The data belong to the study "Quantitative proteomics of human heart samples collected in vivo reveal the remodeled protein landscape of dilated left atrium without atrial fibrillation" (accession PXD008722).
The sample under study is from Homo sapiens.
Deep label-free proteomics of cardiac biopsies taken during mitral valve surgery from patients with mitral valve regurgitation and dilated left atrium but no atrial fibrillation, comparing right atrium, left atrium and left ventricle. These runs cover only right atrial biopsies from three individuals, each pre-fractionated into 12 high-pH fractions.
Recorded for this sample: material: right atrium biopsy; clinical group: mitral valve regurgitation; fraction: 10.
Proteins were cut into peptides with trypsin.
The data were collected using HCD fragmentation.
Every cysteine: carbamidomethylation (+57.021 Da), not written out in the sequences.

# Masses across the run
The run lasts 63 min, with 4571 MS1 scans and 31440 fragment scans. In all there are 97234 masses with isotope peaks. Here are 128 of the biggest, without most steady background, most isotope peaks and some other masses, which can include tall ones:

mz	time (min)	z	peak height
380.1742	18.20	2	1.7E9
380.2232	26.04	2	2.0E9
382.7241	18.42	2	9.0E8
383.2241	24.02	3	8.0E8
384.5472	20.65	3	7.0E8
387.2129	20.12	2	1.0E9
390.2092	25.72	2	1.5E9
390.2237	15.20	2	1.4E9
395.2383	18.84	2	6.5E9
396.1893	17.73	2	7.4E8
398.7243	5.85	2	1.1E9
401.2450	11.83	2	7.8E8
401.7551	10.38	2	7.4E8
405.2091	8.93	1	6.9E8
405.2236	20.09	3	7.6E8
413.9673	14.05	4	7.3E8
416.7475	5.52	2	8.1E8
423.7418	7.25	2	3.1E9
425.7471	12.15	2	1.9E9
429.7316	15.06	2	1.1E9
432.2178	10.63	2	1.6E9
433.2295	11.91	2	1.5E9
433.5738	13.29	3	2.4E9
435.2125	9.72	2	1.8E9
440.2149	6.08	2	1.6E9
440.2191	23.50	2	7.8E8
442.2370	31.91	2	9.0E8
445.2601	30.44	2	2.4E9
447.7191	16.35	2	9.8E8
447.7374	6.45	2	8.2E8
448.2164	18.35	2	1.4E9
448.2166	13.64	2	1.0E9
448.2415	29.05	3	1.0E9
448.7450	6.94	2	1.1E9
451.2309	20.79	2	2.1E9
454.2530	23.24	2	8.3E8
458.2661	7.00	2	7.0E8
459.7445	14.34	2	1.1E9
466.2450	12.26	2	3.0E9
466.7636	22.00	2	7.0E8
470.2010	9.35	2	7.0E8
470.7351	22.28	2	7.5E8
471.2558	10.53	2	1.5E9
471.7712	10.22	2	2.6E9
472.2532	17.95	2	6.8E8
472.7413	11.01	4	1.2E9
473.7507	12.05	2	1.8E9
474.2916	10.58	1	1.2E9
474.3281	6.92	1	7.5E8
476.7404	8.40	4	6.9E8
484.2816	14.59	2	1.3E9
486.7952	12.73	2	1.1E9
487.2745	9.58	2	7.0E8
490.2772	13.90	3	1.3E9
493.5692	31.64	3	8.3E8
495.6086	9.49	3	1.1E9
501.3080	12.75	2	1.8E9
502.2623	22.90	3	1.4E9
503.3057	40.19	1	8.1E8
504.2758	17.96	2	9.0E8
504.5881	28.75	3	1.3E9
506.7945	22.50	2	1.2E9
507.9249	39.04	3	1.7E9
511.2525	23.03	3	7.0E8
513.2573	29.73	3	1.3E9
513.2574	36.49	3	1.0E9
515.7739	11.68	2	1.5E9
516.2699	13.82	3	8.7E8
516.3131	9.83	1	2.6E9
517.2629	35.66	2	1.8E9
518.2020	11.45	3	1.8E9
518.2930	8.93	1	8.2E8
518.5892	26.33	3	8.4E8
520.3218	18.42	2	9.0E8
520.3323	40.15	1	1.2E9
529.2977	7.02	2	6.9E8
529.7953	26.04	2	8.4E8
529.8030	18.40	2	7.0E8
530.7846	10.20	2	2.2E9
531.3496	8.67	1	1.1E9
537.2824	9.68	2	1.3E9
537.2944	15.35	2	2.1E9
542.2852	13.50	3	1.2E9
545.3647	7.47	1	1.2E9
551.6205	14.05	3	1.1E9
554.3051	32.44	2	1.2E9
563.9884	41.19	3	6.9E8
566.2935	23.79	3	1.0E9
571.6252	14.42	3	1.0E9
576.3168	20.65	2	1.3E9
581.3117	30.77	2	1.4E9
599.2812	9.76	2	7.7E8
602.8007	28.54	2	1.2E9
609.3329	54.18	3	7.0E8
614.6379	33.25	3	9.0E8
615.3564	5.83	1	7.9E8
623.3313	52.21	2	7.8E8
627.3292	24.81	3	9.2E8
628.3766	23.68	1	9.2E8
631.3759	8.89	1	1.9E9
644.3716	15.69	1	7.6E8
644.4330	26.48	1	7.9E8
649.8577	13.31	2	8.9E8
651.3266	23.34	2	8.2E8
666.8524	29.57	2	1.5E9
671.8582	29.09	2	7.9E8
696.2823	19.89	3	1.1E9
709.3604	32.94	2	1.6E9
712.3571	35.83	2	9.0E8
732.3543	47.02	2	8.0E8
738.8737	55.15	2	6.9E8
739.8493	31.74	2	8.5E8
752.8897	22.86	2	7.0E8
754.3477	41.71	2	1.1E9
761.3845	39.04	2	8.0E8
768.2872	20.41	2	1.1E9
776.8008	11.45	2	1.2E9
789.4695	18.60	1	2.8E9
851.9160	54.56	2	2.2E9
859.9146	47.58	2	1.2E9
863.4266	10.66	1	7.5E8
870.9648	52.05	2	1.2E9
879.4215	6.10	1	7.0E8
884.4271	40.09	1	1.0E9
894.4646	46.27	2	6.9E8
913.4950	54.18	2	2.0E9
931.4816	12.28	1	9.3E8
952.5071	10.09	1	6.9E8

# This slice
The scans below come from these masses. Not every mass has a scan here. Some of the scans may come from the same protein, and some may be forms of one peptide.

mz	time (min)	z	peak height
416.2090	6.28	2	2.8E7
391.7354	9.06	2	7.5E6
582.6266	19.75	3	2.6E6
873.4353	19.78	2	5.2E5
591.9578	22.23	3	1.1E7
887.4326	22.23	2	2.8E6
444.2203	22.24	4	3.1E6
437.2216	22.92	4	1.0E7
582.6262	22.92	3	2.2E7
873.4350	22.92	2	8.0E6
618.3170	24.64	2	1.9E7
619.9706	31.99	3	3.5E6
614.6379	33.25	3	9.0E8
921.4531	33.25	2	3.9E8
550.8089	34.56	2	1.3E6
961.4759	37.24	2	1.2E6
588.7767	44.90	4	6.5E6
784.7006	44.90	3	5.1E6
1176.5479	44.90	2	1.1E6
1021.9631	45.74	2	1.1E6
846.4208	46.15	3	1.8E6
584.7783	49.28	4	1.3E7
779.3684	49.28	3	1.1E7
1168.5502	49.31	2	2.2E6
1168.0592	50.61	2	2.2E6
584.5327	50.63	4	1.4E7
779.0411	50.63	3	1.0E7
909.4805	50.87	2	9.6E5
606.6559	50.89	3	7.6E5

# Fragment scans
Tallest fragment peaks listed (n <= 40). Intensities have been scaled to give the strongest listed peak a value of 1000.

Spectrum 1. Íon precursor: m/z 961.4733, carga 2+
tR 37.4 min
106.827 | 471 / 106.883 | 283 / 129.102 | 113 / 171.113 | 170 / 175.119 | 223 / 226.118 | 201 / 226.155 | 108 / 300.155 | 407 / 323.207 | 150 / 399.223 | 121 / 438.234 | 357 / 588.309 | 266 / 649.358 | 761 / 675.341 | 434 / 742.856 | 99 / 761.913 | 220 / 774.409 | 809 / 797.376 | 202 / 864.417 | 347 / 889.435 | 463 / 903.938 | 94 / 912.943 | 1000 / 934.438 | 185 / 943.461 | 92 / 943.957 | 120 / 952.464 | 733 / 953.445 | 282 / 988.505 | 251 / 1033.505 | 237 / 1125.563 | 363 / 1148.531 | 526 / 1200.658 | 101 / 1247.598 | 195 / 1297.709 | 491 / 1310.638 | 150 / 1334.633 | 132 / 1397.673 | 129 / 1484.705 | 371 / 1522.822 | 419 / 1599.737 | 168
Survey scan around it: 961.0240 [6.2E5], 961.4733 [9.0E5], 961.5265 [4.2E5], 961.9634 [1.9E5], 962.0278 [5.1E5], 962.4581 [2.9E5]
Candidates:
1. PPKDSSGQHVDVSPTSQR [99%]
Ion assignments: 912.94 y17^2, 774.41 y7, 952.46 prec-18^2, 1148.53 b11, 889.44 y8, 675.34 y6, 1484.71 y14, 1125.56 y10, 438.23 b4, 864.42 y16^2, 588.31 y5, 988.51 y9, 1033.51 b10, 175.12 y1, 797.38 b8, 1247.60 b12, 934.44 b9, 1599.74 y15, 1310.64 y12, 323.21 b3, 1334.63 b13, 1397.67 y13, 226.16 internal PK, 742.86 y14^2, 903.94 y17-18^2

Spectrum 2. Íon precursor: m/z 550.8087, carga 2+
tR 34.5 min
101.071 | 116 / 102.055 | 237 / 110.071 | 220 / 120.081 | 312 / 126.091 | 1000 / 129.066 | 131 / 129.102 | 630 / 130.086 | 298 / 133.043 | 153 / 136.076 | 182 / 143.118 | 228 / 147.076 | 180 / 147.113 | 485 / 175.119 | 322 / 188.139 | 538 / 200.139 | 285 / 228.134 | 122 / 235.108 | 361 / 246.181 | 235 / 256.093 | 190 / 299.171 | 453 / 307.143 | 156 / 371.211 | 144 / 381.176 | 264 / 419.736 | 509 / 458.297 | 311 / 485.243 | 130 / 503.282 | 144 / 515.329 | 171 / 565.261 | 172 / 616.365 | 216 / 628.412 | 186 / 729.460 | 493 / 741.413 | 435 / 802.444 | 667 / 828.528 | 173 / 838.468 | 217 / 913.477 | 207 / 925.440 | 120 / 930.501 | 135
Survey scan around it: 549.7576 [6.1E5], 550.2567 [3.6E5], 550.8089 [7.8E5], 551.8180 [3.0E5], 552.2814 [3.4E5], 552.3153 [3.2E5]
Candidates:
1. K(ac)QWLQEVK [90%]
Ion assignments: 126.09 K(ac)-17 immonium, 802.44 y6, 129.10 y1-18, 147.11 y1, 299.17 b2, 130.09 y1-17, 102.06 E immonium, 246.18 y2, 143.12 a1, 616.37 y5, 913.48 y7-17, 503.28 y4, 930.50 y7, 101.07 Q immonium

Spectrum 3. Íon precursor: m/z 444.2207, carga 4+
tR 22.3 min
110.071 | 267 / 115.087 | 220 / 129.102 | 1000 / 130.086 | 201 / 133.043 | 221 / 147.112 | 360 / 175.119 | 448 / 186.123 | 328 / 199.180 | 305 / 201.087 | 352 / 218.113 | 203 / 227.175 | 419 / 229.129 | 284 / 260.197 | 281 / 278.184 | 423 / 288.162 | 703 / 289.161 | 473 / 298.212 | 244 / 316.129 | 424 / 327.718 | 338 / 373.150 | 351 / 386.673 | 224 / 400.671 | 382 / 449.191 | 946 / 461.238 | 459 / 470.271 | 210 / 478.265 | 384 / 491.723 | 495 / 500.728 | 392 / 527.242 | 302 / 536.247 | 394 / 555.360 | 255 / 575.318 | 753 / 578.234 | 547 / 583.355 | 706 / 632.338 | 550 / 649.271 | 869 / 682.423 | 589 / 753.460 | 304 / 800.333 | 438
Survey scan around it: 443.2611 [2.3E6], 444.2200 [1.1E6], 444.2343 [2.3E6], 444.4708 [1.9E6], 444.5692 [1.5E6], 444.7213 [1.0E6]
Candidates:
1. GKCTTDHISAAGPW(diox)LK [90%]
Ion assignments: 129.10 y1-18, 575.32 y4, 288.16 y4^2, 632.34 y5, 491.72 b9-18^2, 461.24 y3-17, 800.33 b7, 536.25 b10^2, 500.73 b9^2, 478.27 y3, 400.67 b7^2, 147.11 y1, 373.15 internal GPW(diox), 186.12 b2, 527.24 b10-18^2, 260.20 y2, 110.07 H immonium, 133.04 C(cam) immonium, 130.09 y1-17

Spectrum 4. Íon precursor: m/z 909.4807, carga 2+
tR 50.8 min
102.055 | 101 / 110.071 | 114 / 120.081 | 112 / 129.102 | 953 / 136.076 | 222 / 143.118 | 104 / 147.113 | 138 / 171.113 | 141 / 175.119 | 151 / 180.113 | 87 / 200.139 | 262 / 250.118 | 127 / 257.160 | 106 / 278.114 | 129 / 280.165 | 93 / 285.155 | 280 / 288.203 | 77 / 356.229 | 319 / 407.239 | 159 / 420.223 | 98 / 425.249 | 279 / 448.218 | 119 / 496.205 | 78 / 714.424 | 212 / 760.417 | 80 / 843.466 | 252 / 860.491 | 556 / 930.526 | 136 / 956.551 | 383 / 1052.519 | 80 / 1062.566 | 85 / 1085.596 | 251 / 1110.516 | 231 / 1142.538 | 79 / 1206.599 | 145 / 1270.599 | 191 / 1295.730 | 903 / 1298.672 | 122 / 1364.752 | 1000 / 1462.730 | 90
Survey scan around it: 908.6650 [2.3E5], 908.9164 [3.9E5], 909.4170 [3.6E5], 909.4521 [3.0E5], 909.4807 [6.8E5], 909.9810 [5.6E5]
Candidates:
1. VGAKS(ph)PLEIEGAAGGLLR [90%]
Ion assignments: 1364.75 y14-98, 129.10 a2, 1295.73 y13, 860.49 prec-98^2, 956.55 y10, 356.23 b4, 425.25 b5-98, 200.14 a3, 843.47 y9, 1085.60 y11, 714.42 y8, 175.12 y1, 171.11 internal GL, 257.16 internal GAK, 143.12 internal GL-28, 102.06 E immonium, 1462.73 y14, 288.20 y2

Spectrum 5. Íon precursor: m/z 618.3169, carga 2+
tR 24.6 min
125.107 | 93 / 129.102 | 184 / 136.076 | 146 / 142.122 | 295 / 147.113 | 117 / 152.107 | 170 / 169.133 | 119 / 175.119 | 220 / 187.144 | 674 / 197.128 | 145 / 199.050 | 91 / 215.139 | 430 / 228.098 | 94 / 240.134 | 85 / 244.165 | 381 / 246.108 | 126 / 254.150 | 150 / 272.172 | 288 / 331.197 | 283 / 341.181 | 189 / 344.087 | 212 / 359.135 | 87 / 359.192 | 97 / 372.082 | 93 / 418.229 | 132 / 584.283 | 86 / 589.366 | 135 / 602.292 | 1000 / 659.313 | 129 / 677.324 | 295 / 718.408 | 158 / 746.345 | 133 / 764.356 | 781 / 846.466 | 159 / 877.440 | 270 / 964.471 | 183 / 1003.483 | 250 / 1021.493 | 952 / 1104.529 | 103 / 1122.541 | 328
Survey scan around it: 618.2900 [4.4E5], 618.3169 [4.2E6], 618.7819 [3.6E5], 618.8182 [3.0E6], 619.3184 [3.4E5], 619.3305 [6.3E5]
Candidates:
1. LTGSLSGW(ox)SSPK [75%]
Ion assignments: 602.29 y5-18, 1021.49 y10, 764.36 y7, 187.14 a2, 215.14 b2, 244.17 y2, 1122.54 y11, 677.32 y6, 331.20 y3, 877.44 y8, 1003.48 y10-18, 341.18 b4-18, 129.10 y1-18, 964.47 y9, 254.15 b3-18, 197.13 b2-18, 746.35 y7-18, 418.23 y4, 659.31 y6-18, 246.11 internal TGS, 147.11 y1, 1104.53 y11-18, 359.19 b4, 228.10 internal TGS-18

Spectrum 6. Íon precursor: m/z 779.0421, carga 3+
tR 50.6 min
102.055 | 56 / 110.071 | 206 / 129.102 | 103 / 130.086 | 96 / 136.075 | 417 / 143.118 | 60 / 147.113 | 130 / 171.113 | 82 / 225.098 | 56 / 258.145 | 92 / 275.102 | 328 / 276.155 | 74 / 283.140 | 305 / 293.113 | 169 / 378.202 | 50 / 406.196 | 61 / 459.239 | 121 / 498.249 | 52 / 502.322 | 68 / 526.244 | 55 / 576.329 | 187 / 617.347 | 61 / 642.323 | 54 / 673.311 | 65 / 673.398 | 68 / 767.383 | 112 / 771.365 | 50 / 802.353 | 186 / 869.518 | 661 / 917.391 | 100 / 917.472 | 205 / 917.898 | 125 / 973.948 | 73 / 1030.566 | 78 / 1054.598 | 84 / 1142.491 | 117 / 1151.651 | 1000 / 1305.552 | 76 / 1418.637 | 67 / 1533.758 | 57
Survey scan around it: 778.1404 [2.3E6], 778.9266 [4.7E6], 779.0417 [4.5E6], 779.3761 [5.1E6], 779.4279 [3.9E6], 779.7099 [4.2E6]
Candidates:
1. VAMSHFEPNEYIHYDLLEK [99%]
Ion assignments: 136.08 Y immonium, 275.10 internal EY-18, 110.07 H immonium, 917.47 y7, 802.35 b7, 293.11 internal EY, 147.11 y1, 917.90 b15^2 13C, 459.24 y7^2, 1142.49 b10, 767.38 y12^2, 129.10 y1-18, 917.39 b15^2, 130.09 y1-17, 258.15 y2-18, 171.11 b2, 1305.55 b11, 276.16 y2, 973.95 b16^2, 502.32 y4, 1418.64 b12, 673.31 b6, 406.20 internal EYI, 617.35 y5, 143.12 a2, 1533.76 y12, 102.06 E immonium, 225.10 internal SH, 526.24 b5, 498.25 a5

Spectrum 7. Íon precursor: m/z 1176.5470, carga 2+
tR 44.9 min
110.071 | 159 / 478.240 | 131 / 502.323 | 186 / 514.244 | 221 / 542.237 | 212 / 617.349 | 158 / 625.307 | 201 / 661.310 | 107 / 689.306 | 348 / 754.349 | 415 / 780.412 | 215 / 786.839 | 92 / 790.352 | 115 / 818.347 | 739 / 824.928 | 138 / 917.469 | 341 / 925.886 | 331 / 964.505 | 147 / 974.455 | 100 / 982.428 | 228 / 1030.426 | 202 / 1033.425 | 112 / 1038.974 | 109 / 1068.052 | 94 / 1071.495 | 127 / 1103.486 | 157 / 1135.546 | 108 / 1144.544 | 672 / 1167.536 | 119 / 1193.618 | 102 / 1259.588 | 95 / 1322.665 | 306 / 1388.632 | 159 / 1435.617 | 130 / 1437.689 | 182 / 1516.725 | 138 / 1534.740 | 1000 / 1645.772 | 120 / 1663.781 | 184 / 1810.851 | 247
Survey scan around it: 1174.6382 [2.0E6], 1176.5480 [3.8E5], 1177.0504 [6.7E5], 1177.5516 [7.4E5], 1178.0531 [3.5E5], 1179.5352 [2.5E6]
Relative to scan 6, the neutral mass is about 16.97 Da heavier. Recurring here: that scan's y4, y5 and y7. Shifted by that mass, divided by the ion's charge: that scan's b12 to 1435.62, b15^2 to 925.89, b16^2 to 982.43.
Candidates:
1. VAM(ox)SHFEPN(deam)EYIHYDLLEK [99%]
Ion assignments: 1534.74 y12, 818.35 b7, 1144.54 prec-64^2, 754.35 b7-64, 689.31 b6, 917.47 y7, 925.89 b15^2, 1322.67 y10, 1810.85 y14, 982.43 b16^2, 514.24 a5, 780.41 y6, 542.24 b5, 1030.43 b9, 625.31 b6-64, 502.32 y4, 1663.78 y13, 1437.69 y11, 110.07 H immonium, 617.35 y5, 1103.49 b18^2, 1516.73 y12-18, 478.24 b5-64, 1435.62 b12, 1645.77 y13-18, 1167.54 prec-18^2, 790.35 a7, 1038.97 b17^2, 661.31 a6, 1193.62 y9, 974.46 y15^2, 786.84 b13^2

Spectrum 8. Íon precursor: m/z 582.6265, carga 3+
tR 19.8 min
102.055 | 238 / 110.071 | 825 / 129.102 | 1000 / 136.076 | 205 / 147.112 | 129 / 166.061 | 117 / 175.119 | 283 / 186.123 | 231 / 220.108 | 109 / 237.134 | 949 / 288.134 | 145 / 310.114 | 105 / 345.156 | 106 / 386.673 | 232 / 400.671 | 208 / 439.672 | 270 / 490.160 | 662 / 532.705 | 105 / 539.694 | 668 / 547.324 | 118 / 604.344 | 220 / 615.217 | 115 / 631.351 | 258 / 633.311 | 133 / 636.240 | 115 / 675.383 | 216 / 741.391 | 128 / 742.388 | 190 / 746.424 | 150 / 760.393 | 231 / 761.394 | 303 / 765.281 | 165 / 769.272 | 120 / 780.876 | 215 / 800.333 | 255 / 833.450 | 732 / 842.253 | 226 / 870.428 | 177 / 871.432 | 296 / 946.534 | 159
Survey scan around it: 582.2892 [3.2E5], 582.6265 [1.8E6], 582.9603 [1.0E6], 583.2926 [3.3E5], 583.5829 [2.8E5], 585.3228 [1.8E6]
Relative to scan 3, this peptide measures about 28.00 Da lighter. Shared peaks include that scan's b2, b7, b7^2 and y1. Moved by the same mass: scan 3's y4 to 547.32, y5 to 604.34.
Candidates:
1. GKCTTDHISAAGPW(kyn)LK [85%]
Ion assignments: 129.10 y1-18, 110.07 H immonium, 833.45 y8, 800.33 b7, 186.12 b2, 604.34 y5, 675.38 y6, 780.88 y14^2, 400.67 b7^2, 946.53 y9, 746.42 y7, 147.11 y1, 547.32 y4, 345.16 internal GPW(kyn)

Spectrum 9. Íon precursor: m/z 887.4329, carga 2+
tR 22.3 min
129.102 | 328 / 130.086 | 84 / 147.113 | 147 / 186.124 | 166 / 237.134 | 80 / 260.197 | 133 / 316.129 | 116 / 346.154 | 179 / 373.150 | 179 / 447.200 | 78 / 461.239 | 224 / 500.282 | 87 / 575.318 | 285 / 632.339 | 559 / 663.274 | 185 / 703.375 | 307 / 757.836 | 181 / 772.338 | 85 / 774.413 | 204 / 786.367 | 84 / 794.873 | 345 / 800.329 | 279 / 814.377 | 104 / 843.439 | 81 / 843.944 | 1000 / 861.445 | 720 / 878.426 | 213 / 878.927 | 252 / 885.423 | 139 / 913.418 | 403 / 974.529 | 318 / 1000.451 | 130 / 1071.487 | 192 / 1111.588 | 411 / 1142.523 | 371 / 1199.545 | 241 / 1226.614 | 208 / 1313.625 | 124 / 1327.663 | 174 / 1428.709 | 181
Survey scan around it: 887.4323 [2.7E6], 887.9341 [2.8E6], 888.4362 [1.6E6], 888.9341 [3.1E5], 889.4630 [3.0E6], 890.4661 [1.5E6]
Same neutral mass as scan 3, at another charge and at about the same time. Recurring here: that scan's b2, b7, y1, y2, y4 and y5.
Candidates:
1. GKCTTDHISAAGPW(diox)LK [90%]
Ion assignments: 861.45 y8, 632.34 y5, 1111.59 y10, 913.42 b8, 1142.52 b11, 794.87 y14^2, 129.10 y1-18, 974.53 y9, 703.38 y6, 575.32 y4, 800.33 b7, 878.93 prec-18^2 13C, 1199.55 b12, 461.24 y3-17, 878.43 prec-18^2, 1226.61 y11, 774.41 y7, 1071.49 b10, 663.27 b6, 1428.71 y13, 757.84 b14^2, 373.15 internal GPW(diox), 346.15 b3, 1327.66 y12, 186.12 b2, 147.11 y1, 885.42 a8, 260.20 y2, 1000.45 b9, 316.13 internal PW(diox), 814.38 b15^2, 772.34 a7, 786.37 y14-17^2, 130.09 y1-17, 843.44 y8-18, 447.20 b4

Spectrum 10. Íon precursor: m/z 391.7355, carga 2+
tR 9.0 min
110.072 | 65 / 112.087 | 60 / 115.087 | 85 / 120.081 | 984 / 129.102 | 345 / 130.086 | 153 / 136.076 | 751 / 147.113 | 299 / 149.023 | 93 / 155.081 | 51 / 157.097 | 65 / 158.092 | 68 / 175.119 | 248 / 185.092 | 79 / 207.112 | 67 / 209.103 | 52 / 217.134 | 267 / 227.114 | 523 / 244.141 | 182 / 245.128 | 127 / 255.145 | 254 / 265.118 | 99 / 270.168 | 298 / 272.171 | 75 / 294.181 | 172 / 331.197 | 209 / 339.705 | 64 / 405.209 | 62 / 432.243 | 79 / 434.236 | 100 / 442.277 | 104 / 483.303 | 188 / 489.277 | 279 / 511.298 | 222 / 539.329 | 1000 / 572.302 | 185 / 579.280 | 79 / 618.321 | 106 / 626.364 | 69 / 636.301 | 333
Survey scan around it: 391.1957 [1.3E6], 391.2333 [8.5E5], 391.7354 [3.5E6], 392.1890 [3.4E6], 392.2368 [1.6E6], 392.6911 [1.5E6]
Candidates:
1. SRPGIPR [95%]
Ion assignments: 539.33 y5, 227.11 b2-17, 270.17 y5^2, 255.15 y2-17, 175.12 y1, 511.30 b5, 483.30 a5, 244.14 b2, 442.28 y4, 272.17 y2, 158.09 y1-17, 339.71 y6-17^2, 112.09 R-17 immonium
Likely interfering peptide: FGM(ox)TPSK/2 at m/z 392.19, with 147.11 y1, 331.20 y3, 432.24 y4, 579.28 y5, 636.30 y6

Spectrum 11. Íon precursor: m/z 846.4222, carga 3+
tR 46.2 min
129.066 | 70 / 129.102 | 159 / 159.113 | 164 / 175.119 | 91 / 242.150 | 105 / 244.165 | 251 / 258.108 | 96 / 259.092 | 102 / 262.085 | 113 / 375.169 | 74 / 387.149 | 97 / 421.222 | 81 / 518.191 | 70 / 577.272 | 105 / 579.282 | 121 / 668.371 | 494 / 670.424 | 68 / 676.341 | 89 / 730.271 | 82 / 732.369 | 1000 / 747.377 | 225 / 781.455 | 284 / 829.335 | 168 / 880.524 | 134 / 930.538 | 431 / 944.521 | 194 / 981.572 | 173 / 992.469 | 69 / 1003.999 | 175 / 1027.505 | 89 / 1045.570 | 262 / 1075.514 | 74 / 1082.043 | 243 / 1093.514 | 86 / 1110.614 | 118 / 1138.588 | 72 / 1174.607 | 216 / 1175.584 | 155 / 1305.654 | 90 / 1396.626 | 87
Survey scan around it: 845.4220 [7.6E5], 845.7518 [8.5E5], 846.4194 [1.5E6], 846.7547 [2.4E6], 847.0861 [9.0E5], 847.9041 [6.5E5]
Candidates:
1. M(ox)NLGVGAYRDDNGK(succ)PYVLPSVR [35%]
Ion assignments: 930.54 y8, 1082.04 y19^2, 1004.00 y17^2, 262.09 b2, 175.12 y1, 1093.51 b10, 375.17 b3, 1138.59 y20^2, 670.42 y6

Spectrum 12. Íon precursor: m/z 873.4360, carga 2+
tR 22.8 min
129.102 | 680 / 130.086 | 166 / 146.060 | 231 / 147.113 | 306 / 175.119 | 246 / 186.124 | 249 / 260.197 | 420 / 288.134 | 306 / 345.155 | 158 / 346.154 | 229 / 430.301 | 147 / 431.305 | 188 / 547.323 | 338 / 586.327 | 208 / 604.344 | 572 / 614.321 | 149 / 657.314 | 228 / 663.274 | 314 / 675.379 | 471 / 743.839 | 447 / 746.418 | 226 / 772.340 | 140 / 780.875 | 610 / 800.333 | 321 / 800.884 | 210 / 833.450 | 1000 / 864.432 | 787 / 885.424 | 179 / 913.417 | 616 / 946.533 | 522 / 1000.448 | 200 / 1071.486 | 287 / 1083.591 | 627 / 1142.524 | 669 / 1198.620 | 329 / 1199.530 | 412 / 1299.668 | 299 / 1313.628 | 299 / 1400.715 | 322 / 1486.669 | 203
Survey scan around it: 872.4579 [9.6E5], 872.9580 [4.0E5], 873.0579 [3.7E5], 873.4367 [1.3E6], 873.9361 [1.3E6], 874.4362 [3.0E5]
The same neutral mass as scan 8, in a different charge state, but 3 min later. Recurring here: that scan's y1, y4, y5, y6, y7, y8, y9 and y14^2.
Candidates:
1. GKCTTDHISAAGPW(kyn)LK [90%]
Ion assignments: 833.45 y8, 864.43 prec-18^2, 129.10 y1-18, 1142.52 b11, 1083.59 y10, 913.42 b8, 780.88 y14^2, 604.34 y5, 946.53 y9, 675.38 y6, 743.84 b14^2, 260.20 y2, 547.32 y4, 1198.62 y11, 1400.72 y13, 800.33 b7, 663.27 b6, 147.11 y1, 288.13 internal PW(kyn), 1299.67 y12, 1071.49 b10, 186.12 b2, 346.15 b3, 746.42 y7, 1486.67 b14, 1000.45 b9, 885.42 a8, 130.09 y1-17, 345.16 internal GPW(kyn), 772.34 a7

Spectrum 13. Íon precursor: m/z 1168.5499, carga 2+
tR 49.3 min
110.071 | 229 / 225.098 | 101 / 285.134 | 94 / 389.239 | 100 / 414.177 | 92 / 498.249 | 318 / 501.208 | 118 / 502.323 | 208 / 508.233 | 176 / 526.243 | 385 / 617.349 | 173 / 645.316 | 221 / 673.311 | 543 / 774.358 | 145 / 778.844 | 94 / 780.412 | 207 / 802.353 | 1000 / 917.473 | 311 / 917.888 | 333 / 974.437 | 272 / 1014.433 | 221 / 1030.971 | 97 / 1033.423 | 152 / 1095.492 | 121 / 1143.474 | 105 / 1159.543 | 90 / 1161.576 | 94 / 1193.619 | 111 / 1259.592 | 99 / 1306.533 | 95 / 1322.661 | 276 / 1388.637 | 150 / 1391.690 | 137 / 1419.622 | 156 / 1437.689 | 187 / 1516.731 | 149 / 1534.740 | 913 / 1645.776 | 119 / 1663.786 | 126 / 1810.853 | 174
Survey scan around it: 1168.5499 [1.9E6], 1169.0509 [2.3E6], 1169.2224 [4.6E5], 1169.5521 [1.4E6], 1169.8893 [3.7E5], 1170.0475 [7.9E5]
Relative to scan 6, this peptide measures about 0.98 Da heavier. The peaks in common include that scan's b5, b6, b7, y4, y5 and y7. Moved by the same mass, divided by the ion's charge: scan 6's b10 to 1143.47, b11 to 1306.53, b12 to 1419.62, b15^2 to 917.89, b16^2 to 974.44.
Candidates:
1. VAMSHFEPN(deam)EYIHYDLLEK [99%]
Ion assignments: 802.35 b7, 1534.74 y12, 673.31 b6, 526.24 b5, 917.89 b15^2, 498.25 a5, 917.47 y7, 1322.66 y10, 974.44 b16^2, 110.07 H immonium, 1014.43 b9, 645.32 a6, 502.32 y4, 780.41 y6, 1437.69 y11, 508.23 b5-18, 1810.85 y14, 617.35 y5, 1419.62 b12, 1516.73 y12-18, 774.36 a7, 1663.79 y13, 1095.49 b18^2, 1645.78 y13-18, 501.21 internal SHFE, 1193.62 y9, 1143.47 b10, 225.10 internal SH, 389.24 y3, 1030.97 b17^2, 1306.53 b11, 285.13 internal HF, 778.84 b13^2, 414.18 internal HFE, 1159.54 prec-18^2

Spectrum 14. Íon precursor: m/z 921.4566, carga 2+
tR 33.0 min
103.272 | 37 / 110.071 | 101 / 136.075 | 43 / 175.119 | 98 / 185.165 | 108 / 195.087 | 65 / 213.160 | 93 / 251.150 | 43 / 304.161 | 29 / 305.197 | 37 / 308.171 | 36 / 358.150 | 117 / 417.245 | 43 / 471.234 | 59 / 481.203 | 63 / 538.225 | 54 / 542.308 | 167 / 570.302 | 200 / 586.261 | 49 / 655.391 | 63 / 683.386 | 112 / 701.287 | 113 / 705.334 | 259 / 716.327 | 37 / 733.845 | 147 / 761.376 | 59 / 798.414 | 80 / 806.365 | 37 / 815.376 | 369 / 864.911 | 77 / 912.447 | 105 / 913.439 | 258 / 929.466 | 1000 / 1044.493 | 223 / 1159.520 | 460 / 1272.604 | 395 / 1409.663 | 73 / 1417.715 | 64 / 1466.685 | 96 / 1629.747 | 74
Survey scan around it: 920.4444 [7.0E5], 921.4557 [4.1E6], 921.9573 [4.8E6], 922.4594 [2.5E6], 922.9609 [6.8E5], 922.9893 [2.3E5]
Candidates:
1. IVYGHLDDPASQEIER [99%]
Ion assignments: 929.47 y8, 1159.52 y10, 1272.60 y11, 815.38 y14^2, 705.33 y12^2, 913.44 b8, 1044.49 y9, 570.30 b5, 542.31 a5, 733.85 y13^2, 358.15 internal YGH, 683.39 b6, 185.17 a2, 912.45 prec-18^2, 110.07 H immonium, 175.12 y1, 1466.69 y13, 213.16 b2, 798.41 b7, 864.91 y15^2, 1629.75 y14, 1409.66 y12, 195.09 internal GH, 481.20 internal HLDD, 655.39 a6, 761.38 y6, 471.23 internal YGHL, 251.15 internal HL, 136.08 Y immonium, 417.25 y3, 806.37 y14-18^2, 308.17 internal GHL, 304.16 y2

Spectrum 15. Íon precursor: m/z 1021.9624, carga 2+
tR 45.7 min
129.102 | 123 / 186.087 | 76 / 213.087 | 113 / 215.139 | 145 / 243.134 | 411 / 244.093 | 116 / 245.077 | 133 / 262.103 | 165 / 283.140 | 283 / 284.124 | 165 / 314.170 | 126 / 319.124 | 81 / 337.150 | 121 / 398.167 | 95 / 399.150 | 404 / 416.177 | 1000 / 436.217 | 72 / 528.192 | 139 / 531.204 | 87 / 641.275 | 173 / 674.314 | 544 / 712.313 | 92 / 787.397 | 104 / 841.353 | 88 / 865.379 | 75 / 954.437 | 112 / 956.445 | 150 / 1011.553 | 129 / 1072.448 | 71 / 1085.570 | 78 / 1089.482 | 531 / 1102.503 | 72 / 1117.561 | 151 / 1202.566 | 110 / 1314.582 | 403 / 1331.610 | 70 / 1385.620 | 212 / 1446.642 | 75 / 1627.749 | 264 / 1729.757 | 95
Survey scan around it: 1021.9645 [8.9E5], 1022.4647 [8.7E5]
Candidates:
1. LEAPDADELPKGEFDPGQD [99%]
Ion assignments: 416.18 y4, 674.31 internal PKGEFD, 1089.48 y10, 243.13 b2, 399.15 y4-17, 1314.58 y12-17, 283.14 internal PGQ, 1627.75 b15, 641.28 internal PDADEL, 262.10 y2, 284.12 internal APD, 215.14 a2, 528.19 internal PDADE, 245.08 y2-17, 314.17 b3, 244.09 y2-18, 213.09 internal PD, 954.44 b9, 1202.57 y11, 398.17 y4-18, 1729.76 y16, 712.31 b7, 841.35 b8, 531.20 y5, 319.12 y3, 186.09 internal GQ, 1446.64 y13, 865.38 y16^2, 1072.45 y10-17, 1331.61 y12

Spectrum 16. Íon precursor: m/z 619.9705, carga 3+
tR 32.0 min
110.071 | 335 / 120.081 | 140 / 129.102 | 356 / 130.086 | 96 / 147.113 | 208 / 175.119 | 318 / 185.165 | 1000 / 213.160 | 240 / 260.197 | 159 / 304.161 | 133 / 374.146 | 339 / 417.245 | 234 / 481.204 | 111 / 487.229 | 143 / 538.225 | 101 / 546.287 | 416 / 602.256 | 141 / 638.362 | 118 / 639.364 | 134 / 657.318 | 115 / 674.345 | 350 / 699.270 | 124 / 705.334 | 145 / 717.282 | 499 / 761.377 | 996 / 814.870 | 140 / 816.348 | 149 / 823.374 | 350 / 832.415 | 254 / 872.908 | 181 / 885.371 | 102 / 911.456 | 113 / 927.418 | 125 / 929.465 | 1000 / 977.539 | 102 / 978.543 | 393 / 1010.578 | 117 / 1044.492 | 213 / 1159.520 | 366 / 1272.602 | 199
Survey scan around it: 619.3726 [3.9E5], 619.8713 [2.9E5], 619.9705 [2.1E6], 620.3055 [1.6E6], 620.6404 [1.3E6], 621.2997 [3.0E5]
Compared with scan 14, this peptide measures about 15.99 Da heavier. Shared peaks include that scan's y1, y2, y3, y6, y8, y9, y10 and y11. Moved by the same mass, divided by the ion's charge: that scan's y14^2 to 823.37, y15^2 to 872.91.
Candidates:
1. IVYGH(ox)LDDPASQEIER [50%]
Ion assignments: 185.17 a2, 929.47 y8, 761.38 y6, 546.29 y4, 1159.52 y10, 674.35 y5, 823.37 y14^2, 374.15 internal YGH(ox), 110.07 H immonium, 175.12 y1, 832.42 y7, 213.16 b2, 417.25 y3, 1044.49 y9, 1272.60 y11, 872.91 y15^2, 487.23 internal YGH(ox)L, 304.16 y2, 657.32 y5-17, 911.46 y8-18

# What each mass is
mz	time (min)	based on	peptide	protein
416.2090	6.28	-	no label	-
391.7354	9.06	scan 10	SRPGIPR	MYO18B
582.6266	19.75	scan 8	GKCTTDHISAAGPW(kyn)LK	ACO2
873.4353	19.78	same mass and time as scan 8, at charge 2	GKCTTDHISAAGPW(kyn)LK	ACO2
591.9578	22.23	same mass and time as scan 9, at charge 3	GKCTTDHISAAGPW(diox)LK	ACO2
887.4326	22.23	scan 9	GKCTTDHISAAGPW(diox)LK	ACO2
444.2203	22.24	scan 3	GKCTTDHISAAGPW(diox)LK	ACO2
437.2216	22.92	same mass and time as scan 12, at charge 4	GKCTTDHISAAGPW(kyn)LK	ACO2
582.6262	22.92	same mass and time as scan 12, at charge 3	GKCTTDHISAAGPW(kyn)LK	ACO2
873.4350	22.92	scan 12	GKCTTDHISAAGPW(kyn)LK	ACO2
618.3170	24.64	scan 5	LTGSLSGW(ox)SSPK (uncertain)	ACO2, if the peptide is right
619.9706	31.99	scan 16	IVYGH(ox)LDDPASQEIER (uncertain)	ACO2, if the peptide is right
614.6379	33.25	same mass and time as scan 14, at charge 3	IVYGHLDDPASQEIER	ACO2
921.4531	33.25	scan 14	IVYGHLDDPASQEIER	ACO2
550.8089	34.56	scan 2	K(ac)QWLQEVK	GOT2
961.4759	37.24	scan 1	PPKDSSGQHVDVSPTSQR	ACO2
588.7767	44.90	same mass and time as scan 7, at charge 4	VAM(ox)SHFEPN(deam)EYIHYDLLEK	ACO2
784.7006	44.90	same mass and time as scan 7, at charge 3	VAM(ox)SHFEPN(deam)EYIHYDLLEK	ACO2
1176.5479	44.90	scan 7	VAM(ox)SHFEPN(deam)EYIHYDLLEK	ACO2
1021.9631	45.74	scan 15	LEAPDADELPKGEFDPGQD	ACO2
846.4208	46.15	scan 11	M(ox)NLGVGAYRDDNGK(succ)PYVLPSVR (only a guess)	GOT2, if the peptide is right
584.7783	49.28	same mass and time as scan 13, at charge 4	VAMSHFEPN(deam)EYIHYDLLEK	ACO2
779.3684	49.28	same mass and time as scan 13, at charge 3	VAMSHFEPN(deam)EYIHYDLLEK	ACO2
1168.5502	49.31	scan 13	VAMSHFEPN(deam)EYIHYDLLEK	ACO2
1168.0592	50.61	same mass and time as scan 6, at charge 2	VAMSHFEPNEYIHYDLLEK	ACO2
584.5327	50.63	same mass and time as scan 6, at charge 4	VAMSHFEPNEYIHYDLLEK	ACO2
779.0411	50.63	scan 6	VAMSHFEPNEYIHYDLLEK	ACO2
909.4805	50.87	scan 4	VGAKS(ph)PLEIEGAAGGLLR	MYO18B
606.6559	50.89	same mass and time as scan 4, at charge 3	VGAKS(ph)PLEIEGAAGGLLR	MYO18B

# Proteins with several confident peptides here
- Scans 1, 3, 6, 7, 8, 9, 12, 13, 14 and 15: 5 peptides of Aconitate hydratase, mitochondrial (ACO2, Q99798). These scans cover residues 32-50, 69-84, 524-542, 547-564 and 590-605 of its 780 residues. Scans 5 and 16 may belong here too.
- Scans 4 and 10: 2 peptides of Unconventional myosin-XVIIIb (MYO18B, Q8IUG5). These scans cover residues 2305-2322 and 2526-2532 of its 2567 residues.